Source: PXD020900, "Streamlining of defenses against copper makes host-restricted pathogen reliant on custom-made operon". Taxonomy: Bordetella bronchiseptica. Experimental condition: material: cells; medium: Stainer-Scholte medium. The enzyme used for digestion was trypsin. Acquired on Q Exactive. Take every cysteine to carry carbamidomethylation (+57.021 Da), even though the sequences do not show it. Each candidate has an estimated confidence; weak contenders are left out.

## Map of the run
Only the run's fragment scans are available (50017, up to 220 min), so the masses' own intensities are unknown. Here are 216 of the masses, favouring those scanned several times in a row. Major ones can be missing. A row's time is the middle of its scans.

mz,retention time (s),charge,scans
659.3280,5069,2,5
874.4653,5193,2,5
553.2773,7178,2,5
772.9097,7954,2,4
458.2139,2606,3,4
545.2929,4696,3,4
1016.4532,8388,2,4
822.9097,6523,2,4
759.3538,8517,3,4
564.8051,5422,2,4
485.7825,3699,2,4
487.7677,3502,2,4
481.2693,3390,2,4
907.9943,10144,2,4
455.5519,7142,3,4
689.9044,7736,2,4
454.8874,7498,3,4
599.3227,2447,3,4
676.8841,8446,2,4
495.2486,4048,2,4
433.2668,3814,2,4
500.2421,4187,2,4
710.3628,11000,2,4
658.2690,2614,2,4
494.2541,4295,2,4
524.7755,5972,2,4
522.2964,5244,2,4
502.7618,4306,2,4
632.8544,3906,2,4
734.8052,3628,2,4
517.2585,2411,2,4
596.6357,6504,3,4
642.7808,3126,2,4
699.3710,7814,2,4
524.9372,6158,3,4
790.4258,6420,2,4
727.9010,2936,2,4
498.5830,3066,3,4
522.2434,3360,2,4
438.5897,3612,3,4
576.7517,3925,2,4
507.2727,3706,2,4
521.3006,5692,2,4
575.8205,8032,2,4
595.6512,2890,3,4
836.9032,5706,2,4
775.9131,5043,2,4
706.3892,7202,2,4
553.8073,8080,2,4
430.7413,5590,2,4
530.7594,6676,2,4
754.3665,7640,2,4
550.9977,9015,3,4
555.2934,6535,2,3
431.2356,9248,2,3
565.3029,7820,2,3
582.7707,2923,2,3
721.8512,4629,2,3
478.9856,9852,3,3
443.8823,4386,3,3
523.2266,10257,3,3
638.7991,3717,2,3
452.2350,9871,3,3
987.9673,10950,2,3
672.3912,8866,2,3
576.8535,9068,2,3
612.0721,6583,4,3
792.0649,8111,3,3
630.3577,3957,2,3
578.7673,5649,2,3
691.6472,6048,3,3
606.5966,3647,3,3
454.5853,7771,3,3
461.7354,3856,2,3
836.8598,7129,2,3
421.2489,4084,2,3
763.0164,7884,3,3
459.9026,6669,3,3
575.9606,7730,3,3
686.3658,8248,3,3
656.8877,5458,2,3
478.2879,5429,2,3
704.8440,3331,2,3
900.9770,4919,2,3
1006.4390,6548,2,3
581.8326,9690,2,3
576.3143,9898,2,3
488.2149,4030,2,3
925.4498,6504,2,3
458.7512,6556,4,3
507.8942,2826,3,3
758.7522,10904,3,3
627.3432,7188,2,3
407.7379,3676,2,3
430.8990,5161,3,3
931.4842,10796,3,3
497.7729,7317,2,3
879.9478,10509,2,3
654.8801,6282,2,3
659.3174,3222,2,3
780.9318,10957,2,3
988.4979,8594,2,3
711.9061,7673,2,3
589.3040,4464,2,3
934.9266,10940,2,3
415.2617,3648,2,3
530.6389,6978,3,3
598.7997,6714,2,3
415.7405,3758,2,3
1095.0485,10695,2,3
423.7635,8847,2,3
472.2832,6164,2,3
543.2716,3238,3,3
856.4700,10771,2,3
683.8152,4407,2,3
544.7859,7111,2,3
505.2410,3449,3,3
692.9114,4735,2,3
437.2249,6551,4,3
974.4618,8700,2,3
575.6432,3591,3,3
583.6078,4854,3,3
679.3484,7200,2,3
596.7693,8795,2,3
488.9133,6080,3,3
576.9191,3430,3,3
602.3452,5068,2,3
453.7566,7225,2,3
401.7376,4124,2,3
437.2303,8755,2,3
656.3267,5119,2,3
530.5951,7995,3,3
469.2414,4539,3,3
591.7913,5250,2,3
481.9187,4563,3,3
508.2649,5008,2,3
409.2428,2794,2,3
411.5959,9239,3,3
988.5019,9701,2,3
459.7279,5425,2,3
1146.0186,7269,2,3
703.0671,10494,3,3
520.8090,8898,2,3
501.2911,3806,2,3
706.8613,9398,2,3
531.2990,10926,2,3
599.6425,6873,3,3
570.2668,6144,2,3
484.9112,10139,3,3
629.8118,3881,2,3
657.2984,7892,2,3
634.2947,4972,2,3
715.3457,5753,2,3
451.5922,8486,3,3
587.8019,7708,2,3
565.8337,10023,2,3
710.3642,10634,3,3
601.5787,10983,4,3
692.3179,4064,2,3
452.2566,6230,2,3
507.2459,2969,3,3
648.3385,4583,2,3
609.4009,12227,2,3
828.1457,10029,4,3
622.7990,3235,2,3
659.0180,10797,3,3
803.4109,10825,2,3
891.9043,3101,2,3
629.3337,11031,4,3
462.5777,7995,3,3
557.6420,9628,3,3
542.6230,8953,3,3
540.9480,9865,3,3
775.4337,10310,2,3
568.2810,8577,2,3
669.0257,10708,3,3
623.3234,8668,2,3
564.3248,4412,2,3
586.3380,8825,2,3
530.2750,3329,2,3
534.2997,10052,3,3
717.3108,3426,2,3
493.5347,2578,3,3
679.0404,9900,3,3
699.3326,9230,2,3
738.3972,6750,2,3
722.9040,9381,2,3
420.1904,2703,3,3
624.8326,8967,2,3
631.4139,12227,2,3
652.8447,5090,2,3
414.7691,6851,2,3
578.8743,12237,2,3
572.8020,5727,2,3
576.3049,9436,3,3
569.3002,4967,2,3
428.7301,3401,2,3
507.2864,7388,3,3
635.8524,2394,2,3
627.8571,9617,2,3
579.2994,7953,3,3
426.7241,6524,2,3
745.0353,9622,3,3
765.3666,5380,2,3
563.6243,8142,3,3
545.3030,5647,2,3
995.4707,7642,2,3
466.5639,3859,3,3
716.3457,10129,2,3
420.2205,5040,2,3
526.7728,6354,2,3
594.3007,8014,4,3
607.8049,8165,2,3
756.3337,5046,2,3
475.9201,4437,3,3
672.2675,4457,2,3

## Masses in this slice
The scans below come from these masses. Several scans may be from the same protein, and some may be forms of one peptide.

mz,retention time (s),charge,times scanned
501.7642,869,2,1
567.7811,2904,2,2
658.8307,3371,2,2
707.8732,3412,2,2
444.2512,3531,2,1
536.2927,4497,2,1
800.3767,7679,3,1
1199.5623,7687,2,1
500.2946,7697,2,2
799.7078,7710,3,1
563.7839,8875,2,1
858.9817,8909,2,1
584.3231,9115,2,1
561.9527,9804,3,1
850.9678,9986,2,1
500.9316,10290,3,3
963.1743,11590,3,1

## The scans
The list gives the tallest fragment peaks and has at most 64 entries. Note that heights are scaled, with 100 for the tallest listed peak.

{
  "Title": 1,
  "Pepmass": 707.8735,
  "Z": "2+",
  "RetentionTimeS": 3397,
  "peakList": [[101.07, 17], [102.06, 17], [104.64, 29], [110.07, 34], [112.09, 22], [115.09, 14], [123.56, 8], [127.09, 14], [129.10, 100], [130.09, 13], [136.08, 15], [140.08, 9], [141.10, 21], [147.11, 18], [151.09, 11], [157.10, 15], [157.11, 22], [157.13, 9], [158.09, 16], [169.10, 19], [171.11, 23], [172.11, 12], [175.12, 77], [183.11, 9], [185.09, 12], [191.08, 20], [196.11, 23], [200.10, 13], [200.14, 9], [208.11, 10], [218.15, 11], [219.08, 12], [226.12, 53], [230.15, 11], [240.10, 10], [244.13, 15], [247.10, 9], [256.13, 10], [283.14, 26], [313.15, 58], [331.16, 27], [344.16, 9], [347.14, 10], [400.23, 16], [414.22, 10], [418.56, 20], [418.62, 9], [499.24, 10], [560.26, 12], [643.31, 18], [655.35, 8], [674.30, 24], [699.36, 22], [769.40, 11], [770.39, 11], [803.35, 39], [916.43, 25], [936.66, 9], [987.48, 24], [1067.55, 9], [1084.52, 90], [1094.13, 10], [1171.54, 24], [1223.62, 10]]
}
Interpretation: not identified

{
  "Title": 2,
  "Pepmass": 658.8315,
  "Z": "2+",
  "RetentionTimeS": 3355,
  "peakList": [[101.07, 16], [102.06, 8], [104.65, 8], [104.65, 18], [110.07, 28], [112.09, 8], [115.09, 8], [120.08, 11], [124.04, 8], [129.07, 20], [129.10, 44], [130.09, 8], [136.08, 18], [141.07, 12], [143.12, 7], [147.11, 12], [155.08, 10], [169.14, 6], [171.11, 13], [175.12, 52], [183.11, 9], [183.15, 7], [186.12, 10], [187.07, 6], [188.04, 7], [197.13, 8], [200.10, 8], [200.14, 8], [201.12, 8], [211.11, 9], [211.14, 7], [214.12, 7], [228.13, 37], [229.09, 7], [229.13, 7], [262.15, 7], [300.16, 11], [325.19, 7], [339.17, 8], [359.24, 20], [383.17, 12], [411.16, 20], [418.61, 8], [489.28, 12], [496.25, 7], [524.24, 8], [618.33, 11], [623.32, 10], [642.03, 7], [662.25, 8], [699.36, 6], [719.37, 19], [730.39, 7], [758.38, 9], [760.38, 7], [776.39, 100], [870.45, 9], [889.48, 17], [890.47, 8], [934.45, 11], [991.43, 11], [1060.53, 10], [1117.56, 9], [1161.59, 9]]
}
Interpretation: AGAGGNIGTEQVSR
Posterior probability: 0.99
Runners-up: none in contention
From: Tripartite tricarboxylate transporter family receptor (L490_3431, A0ABR4RFF8)
Fragment annotation: 776.39 (y7), 175.12 (y1), 129.07 (b2), 411.16 (b6-NH3), 719.37 (y6), 889.48 (y8), 101.07 (a2), 489.28 (y4), 618.33 (y5), 1060.53 (y10), 623.32 (y13^2+), 1117.56 (y11), 758.38 (y7-H2O), 102.06 (imm E), 524.24 (b7-NH3), 200.10 (b3), 112.09 (imm R-NH3), 229.09 (internal GGN), 262.15 (y2)

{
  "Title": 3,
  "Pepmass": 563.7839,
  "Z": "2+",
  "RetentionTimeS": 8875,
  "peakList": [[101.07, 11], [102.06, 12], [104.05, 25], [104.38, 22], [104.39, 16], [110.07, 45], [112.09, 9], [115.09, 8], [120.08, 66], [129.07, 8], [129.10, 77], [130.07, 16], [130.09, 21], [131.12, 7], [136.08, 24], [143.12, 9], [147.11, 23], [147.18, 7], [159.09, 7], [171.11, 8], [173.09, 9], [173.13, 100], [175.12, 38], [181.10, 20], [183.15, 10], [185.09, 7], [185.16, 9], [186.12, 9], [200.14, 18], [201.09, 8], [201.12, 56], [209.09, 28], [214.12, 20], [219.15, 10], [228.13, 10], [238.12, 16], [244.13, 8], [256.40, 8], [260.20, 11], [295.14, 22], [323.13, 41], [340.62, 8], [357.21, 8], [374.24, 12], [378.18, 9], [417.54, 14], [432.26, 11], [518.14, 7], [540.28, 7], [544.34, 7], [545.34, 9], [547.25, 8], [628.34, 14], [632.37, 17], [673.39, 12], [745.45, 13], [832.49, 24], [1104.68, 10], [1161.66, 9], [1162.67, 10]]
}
Interpretation: [Gln->pyro-Glu]-QPGGMEAVNLK
Posterior probability: 0.99
Runners-up: none in contention
From: SPFH domain/Band 7 family protein (L490_2428, A0ABR4RIB4)
Fragment annotation: 129.10 (y1-H2O), 323.13 (b4), 209.09 (b2), 104.05 (imm M), 147.11 (y1), 295.14 (a4), 130.09 (y1-NH3), 181.10 (a2), 238.12 (a3), 374.24 (y3), 673.39 (y6), 102.06 (imm E), 260.20 (y2), 101.07 (imm Q), 357.21 (y3-NH3), 544.34 (y5)
Further peaks fit a co-eluting peptide: SLVNLGGSKSISISVAR, charge 3, m/z 563.33; its peaks: 175.12 (y1), 201.12 (b2), 432.26 (y4), 545.34 (y5), 832.49 (y8), 1161.66 (y12)

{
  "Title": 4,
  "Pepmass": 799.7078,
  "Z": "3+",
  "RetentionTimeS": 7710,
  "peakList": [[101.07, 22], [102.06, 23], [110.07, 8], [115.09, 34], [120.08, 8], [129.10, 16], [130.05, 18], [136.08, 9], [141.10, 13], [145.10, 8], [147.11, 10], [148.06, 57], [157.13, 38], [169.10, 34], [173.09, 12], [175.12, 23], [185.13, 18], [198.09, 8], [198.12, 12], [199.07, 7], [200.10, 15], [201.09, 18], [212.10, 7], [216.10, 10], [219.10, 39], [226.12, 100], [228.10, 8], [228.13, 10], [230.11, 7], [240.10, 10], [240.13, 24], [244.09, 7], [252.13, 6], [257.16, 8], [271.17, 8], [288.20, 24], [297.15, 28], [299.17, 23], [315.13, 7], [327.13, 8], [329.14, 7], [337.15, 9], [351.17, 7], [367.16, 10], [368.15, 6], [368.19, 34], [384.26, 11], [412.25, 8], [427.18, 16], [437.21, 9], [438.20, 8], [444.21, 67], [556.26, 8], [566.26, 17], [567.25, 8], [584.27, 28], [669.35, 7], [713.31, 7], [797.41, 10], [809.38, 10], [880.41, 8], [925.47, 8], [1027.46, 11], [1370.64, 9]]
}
Interpretation: AIGGIEQQQSGTAEPAAQSEPQAE
Posterior probability: 0.90
Runners-up: none in contention
From: Polyribonucleotide nucleotidyltransferase (pnp, Q7WCQ0)
Fragment annotation: 444.21 (y4), 148.06 (y1), 219.10 (y2), 157.13 (a2), 368.19 (internal PAAQ), 584.27 (internal PAAQSE), 297.15 (internal PQA), 240.13 (internal PAA), 102.06 (imm E), 299.17 (b4), 101.07 (imm Q), 201.09 (y2-H2O), 130.05 (y1-H2O), 185.13 (b2), 427.18 (y4-NH3), 384.26 (a5), 1027.46 (y10), 228.13 (internal IGG), 797.41 (b8), 1370.64 (b14), 412.25 (b5), 925.47 (b9), 271.17 (a4), 669.35 (b7), 212.10 (internal GTA-H2O), 329.14 (y3-H2O), 230.11 (internal GTA)

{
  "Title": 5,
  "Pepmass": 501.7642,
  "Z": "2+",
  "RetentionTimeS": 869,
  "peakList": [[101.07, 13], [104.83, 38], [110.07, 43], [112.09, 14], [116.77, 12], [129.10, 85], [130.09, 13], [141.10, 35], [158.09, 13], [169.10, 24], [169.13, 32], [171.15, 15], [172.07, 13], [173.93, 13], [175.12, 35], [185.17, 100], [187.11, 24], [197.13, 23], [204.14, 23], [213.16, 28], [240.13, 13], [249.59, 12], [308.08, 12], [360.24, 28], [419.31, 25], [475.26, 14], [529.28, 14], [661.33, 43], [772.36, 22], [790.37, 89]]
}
Interpretation: VIEADDKGR
Posterior probability: 0.99
Runners-up: none in contention
From: Polyribonucleotide nucleotidyltransferase (pnp, Q7WCQ0)
Fragment annotation: 185.17 (a2), 790.37 (y7), 661.33 (y6), 175.12 (y1), 213.16 (b2), 360.24 (y3), 772.36 (y7-H2O), 112.09 (imm R-NH3), 475.26 (y4), 158.09 (y1-NH3)

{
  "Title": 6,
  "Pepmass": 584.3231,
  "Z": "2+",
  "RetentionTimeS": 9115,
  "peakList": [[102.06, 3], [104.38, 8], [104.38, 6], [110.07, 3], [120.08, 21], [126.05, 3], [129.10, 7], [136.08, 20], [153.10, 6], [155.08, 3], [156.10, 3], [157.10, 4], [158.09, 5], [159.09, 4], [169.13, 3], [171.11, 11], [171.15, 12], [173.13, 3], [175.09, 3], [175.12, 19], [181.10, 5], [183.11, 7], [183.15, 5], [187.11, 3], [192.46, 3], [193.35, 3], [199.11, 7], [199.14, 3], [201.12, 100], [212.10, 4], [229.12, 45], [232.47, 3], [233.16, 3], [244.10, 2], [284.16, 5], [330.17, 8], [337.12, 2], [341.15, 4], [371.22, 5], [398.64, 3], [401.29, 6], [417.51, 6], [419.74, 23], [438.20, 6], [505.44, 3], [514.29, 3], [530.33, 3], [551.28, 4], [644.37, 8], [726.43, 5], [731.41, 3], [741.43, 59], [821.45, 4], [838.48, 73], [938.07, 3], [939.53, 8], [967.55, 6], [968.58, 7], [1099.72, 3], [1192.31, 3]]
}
Interpretation: DLTPPNEILR
Posterior probability: 0.99
Runners-up: none in contention
From: SPFH domain/Band 7 family protein (L490_2428, A0ABR4RIB4)
Fragment annotation: 201.12 (a2), 838.48 (y7), 741.43 (y6), 229.12 (b2), 419.74 (y7^2+), 175.12 (y1), 171.11 (internal TP-CO), 644.37 (y5), 330.17 (b3), 939.53 (y8), 199.11 (internal TP), 401.29 (y3), 438.20 (internal PPNE), 181.10 (internal TP-H2O), 158.09 (y1-NH3), 371.22 (y6^2+), 341.15 (internal PNE), 212.10 (internal PN), 551.28 (internal PPNEI), 821.45 (y7-NH3), 102.06 (imm E), 530.33 (y4), 244.10 (internal NE)

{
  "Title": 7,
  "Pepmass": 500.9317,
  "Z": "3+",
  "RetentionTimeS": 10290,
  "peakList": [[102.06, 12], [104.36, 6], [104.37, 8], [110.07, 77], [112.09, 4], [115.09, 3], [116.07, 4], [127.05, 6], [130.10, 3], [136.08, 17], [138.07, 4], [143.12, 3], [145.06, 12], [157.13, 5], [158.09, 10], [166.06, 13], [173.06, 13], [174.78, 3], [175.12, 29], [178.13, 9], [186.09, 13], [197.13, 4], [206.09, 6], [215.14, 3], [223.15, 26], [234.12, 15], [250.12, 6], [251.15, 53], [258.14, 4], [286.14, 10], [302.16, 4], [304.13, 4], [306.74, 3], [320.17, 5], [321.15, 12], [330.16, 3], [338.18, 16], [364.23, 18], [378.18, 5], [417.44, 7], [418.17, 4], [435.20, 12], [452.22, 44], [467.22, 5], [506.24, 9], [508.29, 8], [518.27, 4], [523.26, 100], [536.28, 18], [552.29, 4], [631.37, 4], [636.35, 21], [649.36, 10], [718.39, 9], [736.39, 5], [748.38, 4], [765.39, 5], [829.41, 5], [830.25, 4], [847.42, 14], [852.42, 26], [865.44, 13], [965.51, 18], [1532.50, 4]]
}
Interpretation: DGLLHISEIANYR
Posterior probability: 0.99
Runners-up: none in contention
From: Polyribonucleotide nucleotidyltransferase (pnp, Q7WCQ0)
Fragment annotation: 523.26 (y4), 110.07 (imm H), 251.15 (internal LH), 452.22 (y3), 175.12 (y1), 223.15 (internal LH-CO), 852.42 (y7), 636.35 (y5), 536.28 (b5), 364.23 (internal LLH), 965.51 (y8), 136.08 (imm Y), 338.18 (y2), 847.42 (b8-H2O), 865.44 (b8), 173.06 (b2), 186.09 (internal AN), 435.20 (y3-NH3), 145.06 (a2), 102.06 (imm E), 321.15 (y2-NH3), 158.09 (y1-NH3), 286.14 (b3), 649.36 (b6), 506.24 (y4-NH3), 718.39 (b7-H2O), 508.29 (a5), 765.39 (y6), 736.39 (b7), 320.17 (y2-H2O), 467.22 (internal HISE), 518.27 (b5-H2O), 112.09 (imm R-NH3), 258.14 (a3), 330.16 (internal ISE)

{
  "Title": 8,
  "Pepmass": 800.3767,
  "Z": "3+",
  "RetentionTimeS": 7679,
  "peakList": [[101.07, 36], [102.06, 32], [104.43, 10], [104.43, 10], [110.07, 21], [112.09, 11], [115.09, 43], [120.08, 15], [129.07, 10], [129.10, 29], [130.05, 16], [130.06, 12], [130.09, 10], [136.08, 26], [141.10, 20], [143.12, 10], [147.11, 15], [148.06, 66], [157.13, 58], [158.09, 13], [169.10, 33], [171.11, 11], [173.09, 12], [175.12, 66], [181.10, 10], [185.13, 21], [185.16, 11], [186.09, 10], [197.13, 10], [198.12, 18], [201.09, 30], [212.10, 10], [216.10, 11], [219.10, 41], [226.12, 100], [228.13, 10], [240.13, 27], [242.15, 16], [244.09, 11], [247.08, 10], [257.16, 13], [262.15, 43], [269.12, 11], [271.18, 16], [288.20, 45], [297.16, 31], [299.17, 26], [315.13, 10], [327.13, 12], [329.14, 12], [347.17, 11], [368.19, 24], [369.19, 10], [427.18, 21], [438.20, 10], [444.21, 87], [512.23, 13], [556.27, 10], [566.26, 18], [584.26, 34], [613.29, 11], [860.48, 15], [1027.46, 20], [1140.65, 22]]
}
Interpretation: AIGGIEQQQSGTAEPAAQSEPQAE isolated at M+2
Posterior probability: 0.80
Runners-up: none in contention
From: Polyribonucleotide nucleotidyltransferase (pnp, Q7WCQ0), if the peptide is right
Fragment annotation: 444.21 (y4), 148.06 (y1), 157.13 (a2), 219.10 (y2), 101.07 (imm Q), 584.26 (internal PAAQSE), 102.06 (imm E), 297.16 (internal PQA), 201.09 (y2-H2O), 240.13 (internal PAA), 299.17 (b4), 368.19 (internal PAAQ), 427.18 (y4-NH3), 185.13 (b2), 1027.46 (y10), 242.15 (b3), 271.18 (a4), 130.05 (y1-H2O), 329.14 (y3-H2O), 228.13 (internal IGG)

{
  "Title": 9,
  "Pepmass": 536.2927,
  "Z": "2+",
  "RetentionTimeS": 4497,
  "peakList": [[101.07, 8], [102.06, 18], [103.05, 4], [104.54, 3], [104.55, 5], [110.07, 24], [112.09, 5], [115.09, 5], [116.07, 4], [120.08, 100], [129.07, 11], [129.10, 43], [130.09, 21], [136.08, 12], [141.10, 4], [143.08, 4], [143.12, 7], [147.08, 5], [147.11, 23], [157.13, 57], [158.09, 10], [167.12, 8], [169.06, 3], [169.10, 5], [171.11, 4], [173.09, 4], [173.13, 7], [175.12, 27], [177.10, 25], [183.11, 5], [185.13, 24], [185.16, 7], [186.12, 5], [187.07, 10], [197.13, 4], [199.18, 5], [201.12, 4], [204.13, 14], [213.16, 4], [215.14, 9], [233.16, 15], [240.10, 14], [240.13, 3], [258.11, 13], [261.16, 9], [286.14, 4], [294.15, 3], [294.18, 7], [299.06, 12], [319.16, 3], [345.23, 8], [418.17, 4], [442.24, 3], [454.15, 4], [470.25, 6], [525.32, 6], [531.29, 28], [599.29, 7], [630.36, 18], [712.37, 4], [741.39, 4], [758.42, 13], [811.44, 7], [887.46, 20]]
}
Interpretation: AIEQVGEAVR
Posterior probability: 0.99
Runners-up: none in contention
From: SPFH domain/Band 7 family protein (L490_2428, A0ABR4RIB4)
Fragment annotation: 157.13 (a2), 531.29 (y5), 175.12 (y1), 185.13 (b2), 887.46 (y8), 102.06 (imm E), 630.36 (y6), 240.10 (internal GEA-H2O), 758.42 (y7), 258.11 (internal GEA), 158.09 (y1-NH3), 167.12 (b2-H2O), 101.07 (imm Q), 345.23 (y3), 112.09 (imm R-NH3), 286.14 (internal VGE), 741.39 (y7-NH3)

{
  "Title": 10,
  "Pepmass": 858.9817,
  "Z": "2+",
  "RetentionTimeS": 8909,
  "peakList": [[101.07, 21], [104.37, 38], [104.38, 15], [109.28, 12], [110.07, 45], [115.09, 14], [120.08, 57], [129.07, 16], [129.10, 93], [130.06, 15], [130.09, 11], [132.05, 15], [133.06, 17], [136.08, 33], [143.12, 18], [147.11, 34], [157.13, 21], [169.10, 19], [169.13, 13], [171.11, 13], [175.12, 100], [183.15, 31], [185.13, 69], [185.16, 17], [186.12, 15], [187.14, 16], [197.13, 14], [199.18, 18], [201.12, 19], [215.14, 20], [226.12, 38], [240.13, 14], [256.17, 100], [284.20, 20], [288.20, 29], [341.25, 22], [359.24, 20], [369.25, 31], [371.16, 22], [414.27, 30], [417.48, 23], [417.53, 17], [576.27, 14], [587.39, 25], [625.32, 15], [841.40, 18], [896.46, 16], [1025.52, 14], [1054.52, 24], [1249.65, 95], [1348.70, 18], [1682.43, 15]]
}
Interpretation: AIAIVPQQHAWVVER
Posterior probability: 0.90
Runners-up: none in contention
From: SPFH domain/Band 7 family protein (L490_2428, A0ABR4RIB4)
Fragment annotation: 175.12 (y1), 256.17 (b3), 1249.65 (y10), 185.13 (b2), 110.07 (imm H), 369.25 (b4), 341.25 (a4), 157.13 (a2), 101.07 (imm Q), 284.20 (internal AIV), 1348.70 (y11), 896.46 (y7), 625.32 (y10^2+)

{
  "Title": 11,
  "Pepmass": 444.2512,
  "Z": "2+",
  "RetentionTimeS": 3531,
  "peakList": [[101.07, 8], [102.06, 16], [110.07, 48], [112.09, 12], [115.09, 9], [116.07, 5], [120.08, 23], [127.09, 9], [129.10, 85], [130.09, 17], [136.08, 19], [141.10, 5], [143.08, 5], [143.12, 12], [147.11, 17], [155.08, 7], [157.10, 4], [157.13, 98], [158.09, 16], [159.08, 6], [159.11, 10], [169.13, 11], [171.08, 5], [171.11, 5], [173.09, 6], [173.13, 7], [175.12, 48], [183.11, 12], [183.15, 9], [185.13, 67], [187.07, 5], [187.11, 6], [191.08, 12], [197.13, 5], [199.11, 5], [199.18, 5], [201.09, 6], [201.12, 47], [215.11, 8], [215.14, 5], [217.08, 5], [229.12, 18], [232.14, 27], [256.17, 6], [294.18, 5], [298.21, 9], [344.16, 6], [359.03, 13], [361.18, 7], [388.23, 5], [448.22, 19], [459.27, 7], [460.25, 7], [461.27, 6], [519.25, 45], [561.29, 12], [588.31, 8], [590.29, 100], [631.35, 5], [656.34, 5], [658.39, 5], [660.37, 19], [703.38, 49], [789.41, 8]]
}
Interpretation: ALIAASEGR
Posterior probability: 0.99
Runners-up: none in contention
From: SPFH domain/Band 7 family protein (L490_2428, A0ABR4RIB4)
Fragment annotation: 590.29 (y6), 157.13 (a2), 185.13 (b2), 703.38 (y7), 175.12 (y1), 519.25 (y5), 232.14 (y2), 448.22 (y4), 102.06 (imm E), 158.09 (y1-NH3), 112.09 (imm R-NH3), 298.21 (b3), 115.09 (internal AA-CO), 215.11 (y2-NH3), 361.18 (y3), 256.17 (internal IAA), 159.08 (internal AS), 344.16 (y3-NH3), 187.07 (internal EG), 143.08 (internal AA), 217.08 (internal SE)

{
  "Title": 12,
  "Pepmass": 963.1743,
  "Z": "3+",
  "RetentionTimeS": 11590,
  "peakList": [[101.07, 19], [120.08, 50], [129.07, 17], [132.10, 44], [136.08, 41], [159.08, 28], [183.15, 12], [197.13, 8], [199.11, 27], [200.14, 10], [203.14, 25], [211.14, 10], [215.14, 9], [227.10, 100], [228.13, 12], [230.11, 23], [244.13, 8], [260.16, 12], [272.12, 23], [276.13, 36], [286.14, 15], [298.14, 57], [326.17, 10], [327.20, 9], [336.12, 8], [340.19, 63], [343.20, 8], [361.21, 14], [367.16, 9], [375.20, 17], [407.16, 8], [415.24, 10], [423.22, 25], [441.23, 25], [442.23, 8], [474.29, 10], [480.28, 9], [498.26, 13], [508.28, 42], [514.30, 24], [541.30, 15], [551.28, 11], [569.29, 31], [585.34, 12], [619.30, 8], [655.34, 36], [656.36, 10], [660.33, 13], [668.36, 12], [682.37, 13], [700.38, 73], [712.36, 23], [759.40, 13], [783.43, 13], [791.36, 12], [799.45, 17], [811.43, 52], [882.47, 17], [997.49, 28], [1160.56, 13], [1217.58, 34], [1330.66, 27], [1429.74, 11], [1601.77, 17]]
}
Interpretation: not identified

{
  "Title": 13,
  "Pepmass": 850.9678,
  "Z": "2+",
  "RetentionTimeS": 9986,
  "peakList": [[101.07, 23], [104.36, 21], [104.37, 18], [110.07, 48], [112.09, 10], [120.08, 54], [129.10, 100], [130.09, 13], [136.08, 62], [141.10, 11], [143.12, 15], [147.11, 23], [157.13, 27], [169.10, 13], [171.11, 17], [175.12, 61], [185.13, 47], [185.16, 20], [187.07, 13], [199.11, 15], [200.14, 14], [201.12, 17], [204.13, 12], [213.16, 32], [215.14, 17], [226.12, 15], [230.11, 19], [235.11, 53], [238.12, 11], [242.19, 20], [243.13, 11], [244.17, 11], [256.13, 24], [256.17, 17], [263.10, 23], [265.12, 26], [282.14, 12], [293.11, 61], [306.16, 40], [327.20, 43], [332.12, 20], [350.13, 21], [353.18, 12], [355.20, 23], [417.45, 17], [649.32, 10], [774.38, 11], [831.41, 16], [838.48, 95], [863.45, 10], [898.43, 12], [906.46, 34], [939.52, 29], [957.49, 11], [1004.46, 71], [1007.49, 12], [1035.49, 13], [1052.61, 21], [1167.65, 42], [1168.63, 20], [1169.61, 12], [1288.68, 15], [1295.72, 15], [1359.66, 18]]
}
Compared with scan 6, this peptide measures about 533.29 Da heavier. The peaks in common include that scan's y1, y7 and y8. Shifted by that mass: scan 6's b3 to 863.45 (b7 here).
Interpretation: YEIKDLTPPNEILR
Posterior probability: 0.99
Runners-up: none in contention
From: SPFH domain/Band 7 family protein (L490_2428, A0ABR4RIB4)
Fragment annotation: 838.48 (y7), 136.08 (imm Y), 293.11 (b2), 175.12 (y1), 1167.65 (y10), 939.52 (y8), 265.12 (a2), 1052.61 (y9), 1295.72 (y11), 863.45 (b7), 649.32 (b5), 112.09 (imm R-NH3)

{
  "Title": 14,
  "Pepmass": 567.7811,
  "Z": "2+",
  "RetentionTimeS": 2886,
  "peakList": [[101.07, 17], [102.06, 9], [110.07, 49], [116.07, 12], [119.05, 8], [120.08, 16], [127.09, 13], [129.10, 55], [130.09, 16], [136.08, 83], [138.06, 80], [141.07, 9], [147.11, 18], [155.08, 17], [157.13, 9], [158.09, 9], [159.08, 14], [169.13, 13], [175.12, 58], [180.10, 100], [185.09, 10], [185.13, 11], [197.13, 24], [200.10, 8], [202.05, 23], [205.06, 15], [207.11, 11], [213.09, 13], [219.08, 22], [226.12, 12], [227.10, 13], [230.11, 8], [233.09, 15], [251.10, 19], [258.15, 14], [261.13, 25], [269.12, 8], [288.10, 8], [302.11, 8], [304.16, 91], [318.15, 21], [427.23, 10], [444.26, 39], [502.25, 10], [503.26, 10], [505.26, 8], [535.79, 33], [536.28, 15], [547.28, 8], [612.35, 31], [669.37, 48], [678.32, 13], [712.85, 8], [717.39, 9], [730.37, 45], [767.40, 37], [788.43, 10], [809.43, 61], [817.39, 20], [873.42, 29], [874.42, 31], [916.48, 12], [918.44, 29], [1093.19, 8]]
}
Interpretation: AM[Oxidation]QAQITAER
Posterior probability: 0.90
Runners-up: none in contention
From: SPFH domain/Band 7 family protein (L490_2428, A0ABR4RIB4)
Fragment annotation: 304.16 (y2), 175.12 (y1), 767.40 (b8-CH4SO), 219.08 (b2), 155.08 (b2-CH4SO), 101.07 (imm Q), 916.48 (y8), 788.43 (y7), 158.09 (y1-NH3), 717.39 (y6), 102.06 (imm E)
Further peaks fit a co-eluting peptide: IM[Oxidation]GM[Oxidation]GPAPATR, charge 2, m/z 567.28; its peaks: 261.13 (b2), 318.15 (b3), 444.26 (y4), 612.35 (y6), 669.37 (y7)

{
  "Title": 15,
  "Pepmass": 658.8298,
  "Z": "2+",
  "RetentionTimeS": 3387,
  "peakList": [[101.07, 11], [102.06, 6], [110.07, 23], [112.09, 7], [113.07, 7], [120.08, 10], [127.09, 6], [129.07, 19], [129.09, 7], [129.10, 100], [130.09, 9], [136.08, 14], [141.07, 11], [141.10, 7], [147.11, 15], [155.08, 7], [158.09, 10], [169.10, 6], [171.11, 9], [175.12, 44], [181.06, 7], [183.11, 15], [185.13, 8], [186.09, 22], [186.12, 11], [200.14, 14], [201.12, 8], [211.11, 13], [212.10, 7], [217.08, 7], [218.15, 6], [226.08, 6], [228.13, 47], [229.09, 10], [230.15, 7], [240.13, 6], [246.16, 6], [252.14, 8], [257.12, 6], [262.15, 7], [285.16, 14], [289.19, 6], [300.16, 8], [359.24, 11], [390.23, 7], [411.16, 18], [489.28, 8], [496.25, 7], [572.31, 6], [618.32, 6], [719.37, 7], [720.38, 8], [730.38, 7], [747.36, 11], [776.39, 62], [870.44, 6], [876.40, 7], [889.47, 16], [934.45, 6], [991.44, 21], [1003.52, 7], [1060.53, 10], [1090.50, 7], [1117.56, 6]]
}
Same precursor as scan 2. Shared peaks include that scan's y2, y4, y5, y6, y7, y8, y10 and y11.
Interpretation: AGAGGNIGTEQVSR
Posterior probability: 0.99
Runners-up: none in contention
From: Tripartite tricarboxylate transporter family receptor (L490_3431, A0ABR4RFF8)
Fragment annotation: 776.39 (y7), 175.12 (y1), 186.09 (internal GAG), 129.07 (b2), 411.16 (b6-NH3), 889.47 (y8), 285.16 (internal GNI), 101.07 (a2), 158.09 (y1-NH3), 1060.53 (y10), 229.09 (internal GGN), 489.28 (y4), 262.15 (y2), 719.37 (y6), 1003.52 (y9), 112.09 (imm R-NH3), 1117.56 (y11), 618.32 (y5), 257.12 (b4), 102.06 (imm E)

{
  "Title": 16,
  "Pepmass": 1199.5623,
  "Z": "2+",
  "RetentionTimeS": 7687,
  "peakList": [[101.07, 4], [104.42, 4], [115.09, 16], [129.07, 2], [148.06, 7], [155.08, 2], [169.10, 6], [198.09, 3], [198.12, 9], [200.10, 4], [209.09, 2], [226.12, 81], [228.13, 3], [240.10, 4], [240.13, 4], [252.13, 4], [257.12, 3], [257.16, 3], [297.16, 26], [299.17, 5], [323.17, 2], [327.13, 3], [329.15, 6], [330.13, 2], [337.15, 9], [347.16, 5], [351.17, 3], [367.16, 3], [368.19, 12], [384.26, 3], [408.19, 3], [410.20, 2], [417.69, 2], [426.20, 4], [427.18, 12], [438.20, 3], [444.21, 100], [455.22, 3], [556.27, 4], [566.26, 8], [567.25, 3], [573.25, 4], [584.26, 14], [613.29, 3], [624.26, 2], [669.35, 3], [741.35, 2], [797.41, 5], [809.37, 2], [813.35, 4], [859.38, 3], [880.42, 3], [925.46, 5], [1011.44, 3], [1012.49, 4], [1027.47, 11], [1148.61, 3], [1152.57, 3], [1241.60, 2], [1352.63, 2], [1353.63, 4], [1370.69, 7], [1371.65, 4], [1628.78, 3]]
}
Interpretation: AIGGIEQQQSGTAEPAAQSEPQAE isolated at M+1
Posterior probability: 0.99
Runners-up: none in contention
From: Polyribonucleotide nucleotidyltransferase (pnp, Q7WCQ0)
Fragment annotation: 444.21 (y4), 297.16 (internal PQA), 584.26 (internal PAAQSE), 368.19 (internal PAAQ), 427.18 (y4-NH3), 1027.47 (y10), 148.06 (y1), 329.15 (y3-H2O), 299.17 (b4), 347.16 (y3), 925.46 (b9), 797.41 (b8), 1012.49 (b10), 240.13 (internal PAA), 101.07 (imm Q), 426.20 (y4-H2O), 1353.63 (b14-NH3), 573.25 (y5), 455.22 (internal PAAQS), 228.13 (internal IGG), 669.35 (b7), 1152.57 (b12-H2O), 859.38 (y8), 1241.60 (b13), 1352.63 (b14-H2O), 330.13 (y3-NH3)

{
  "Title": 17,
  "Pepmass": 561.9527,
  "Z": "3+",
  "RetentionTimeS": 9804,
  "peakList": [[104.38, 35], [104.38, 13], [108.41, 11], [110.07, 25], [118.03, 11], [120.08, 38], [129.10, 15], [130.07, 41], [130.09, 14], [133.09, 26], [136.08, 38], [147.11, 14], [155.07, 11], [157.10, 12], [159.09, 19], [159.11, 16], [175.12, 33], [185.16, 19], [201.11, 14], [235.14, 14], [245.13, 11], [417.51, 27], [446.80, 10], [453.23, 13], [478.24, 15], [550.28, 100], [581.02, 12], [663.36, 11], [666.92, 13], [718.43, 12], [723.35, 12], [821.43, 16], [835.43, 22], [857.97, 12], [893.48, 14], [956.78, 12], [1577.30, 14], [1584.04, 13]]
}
Interpretation: SPGHVWQASAIPMFR
Posterior probability: 0.90
Runners-up: none in contention
From: Lipid A deacylase PagL (pagL, Q7WD07)
Fragment annotation: 550.28 (y4), 120.08 (imm F), 175.12 (y1), 110.07 (imm H), 159.09 (imm W), 821.43 (y7), 478.24 (b5), 453.23 (y3), 157.10 (a2), 663.36 (y5)

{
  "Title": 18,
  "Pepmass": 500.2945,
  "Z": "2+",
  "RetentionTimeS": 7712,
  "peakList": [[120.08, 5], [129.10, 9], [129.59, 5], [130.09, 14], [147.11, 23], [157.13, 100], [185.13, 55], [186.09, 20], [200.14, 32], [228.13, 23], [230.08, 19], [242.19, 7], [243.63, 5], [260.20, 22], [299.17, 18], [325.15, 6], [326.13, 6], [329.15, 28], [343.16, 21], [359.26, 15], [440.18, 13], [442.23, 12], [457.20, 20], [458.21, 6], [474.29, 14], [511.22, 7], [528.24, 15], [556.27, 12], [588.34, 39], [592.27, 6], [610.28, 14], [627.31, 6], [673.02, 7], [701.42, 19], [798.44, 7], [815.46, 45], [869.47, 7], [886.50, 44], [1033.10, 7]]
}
Interpretation: IANINDVLK
Posterior probability: 0.99
Runners-up: none in contention
From: Polyribonucleotide nucleotidyltransferase (pnp, Q7WCQ0)
Fragment annotation: 157.13 (a2), 185.13 (b2), 815.46 (y7), 886.50 (y8), 588.34 (y5), 200.14 (internal NI-CO), 329.15 (internal NDV), 147.11 (y1), 228.13 (internal NI), 260.20 (y2), 343.16 (internal IND), 457.20 (internal NIND), 186.09 (internal AN), 701.42 (y6), 230.08 (internal ND), 299.17 (b3), 359.26 (y3), 474.29 (y4), 130.09 (y1-NH3), 442.23 (internal INDV), 129.10 (y1-H2O), 798.44 (y7-NH3), 242.19 (y2-H2O), 869.47 (y8-NH3)

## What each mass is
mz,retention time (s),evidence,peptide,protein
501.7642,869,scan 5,VIEADDKGR,pnp
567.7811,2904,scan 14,AM[Oxidation]QAQITAER,SPFH domain/Band 7 family protein (A0ABR4RIB4)
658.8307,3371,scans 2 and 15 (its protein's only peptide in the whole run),AGAGGNIGTEQVSR,Tripartite tricarboxylate transporter family receptor (A0ABR4RFF8) (rests on one peptide)
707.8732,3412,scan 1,not assigned,-
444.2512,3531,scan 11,ALIAASEGR,SPFH domain/Band 7 family protein (A0ABR4RIB4)
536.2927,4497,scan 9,AIEQVGEAVR,SPFH domain/Band 7 family protein (A0ABR4RIB4)
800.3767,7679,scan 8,AIGGIEQQQSGTAEPAAQSEPQAE isolated at M+2 (uncertain),"pnp, if the peptide is right"
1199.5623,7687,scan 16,AIGGIEQQQSGTAEPAAQSEPQAE isolated at M+1,pnp
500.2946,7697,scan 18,IANINDVLK,pnp
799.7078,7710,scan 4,AIGGIEQQQSGTAEPAAQSEPQAE,pnp
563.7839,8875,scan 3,[Gln->pyro-Glu]-QPGGMEAVNLK,SPFH domain/Band 7 family protein (A0ABR4RIB4)
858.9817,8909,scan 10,AIAIVPQQHAWVVER,SPFH domain/Band 7 family protein (A0ABR4RIB4)
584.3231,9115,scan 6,DLTPPNEILR,SPFH domain/Band 7 family protein (A0ABR4RIB4)
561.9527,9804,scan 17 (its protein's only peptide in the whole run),SPGHVWQASAIPMFR,pagL (rests on one peptide)
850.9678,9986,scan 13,YEIKDLTPPNEILR,SPFH domain/Band 7 family protein (A0ABR4RIB4)
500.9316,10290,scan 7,DGLLHISEIANYR,pnp
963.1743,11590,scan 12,not assigned,-

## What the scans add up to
- Scans 3, 6, 9, 10, 11, 13 and 14: 7 peptides of SPFH domain/Band 7 family protein (L490_2428, A0ABR4RIB4). These scans cover residues 17-31, 155-178, 182-190 and 237-257 of its 302 residues.
- Scans 4, 5, 7, 16 and 18: 4 peptides of Polyribonucleotide nucleotidyltransferase (pnp, Q7WCQ0). These scans cover residues 651-672, 681-689 and 696-719 of its 719 residues. Scan 8 may belong here too.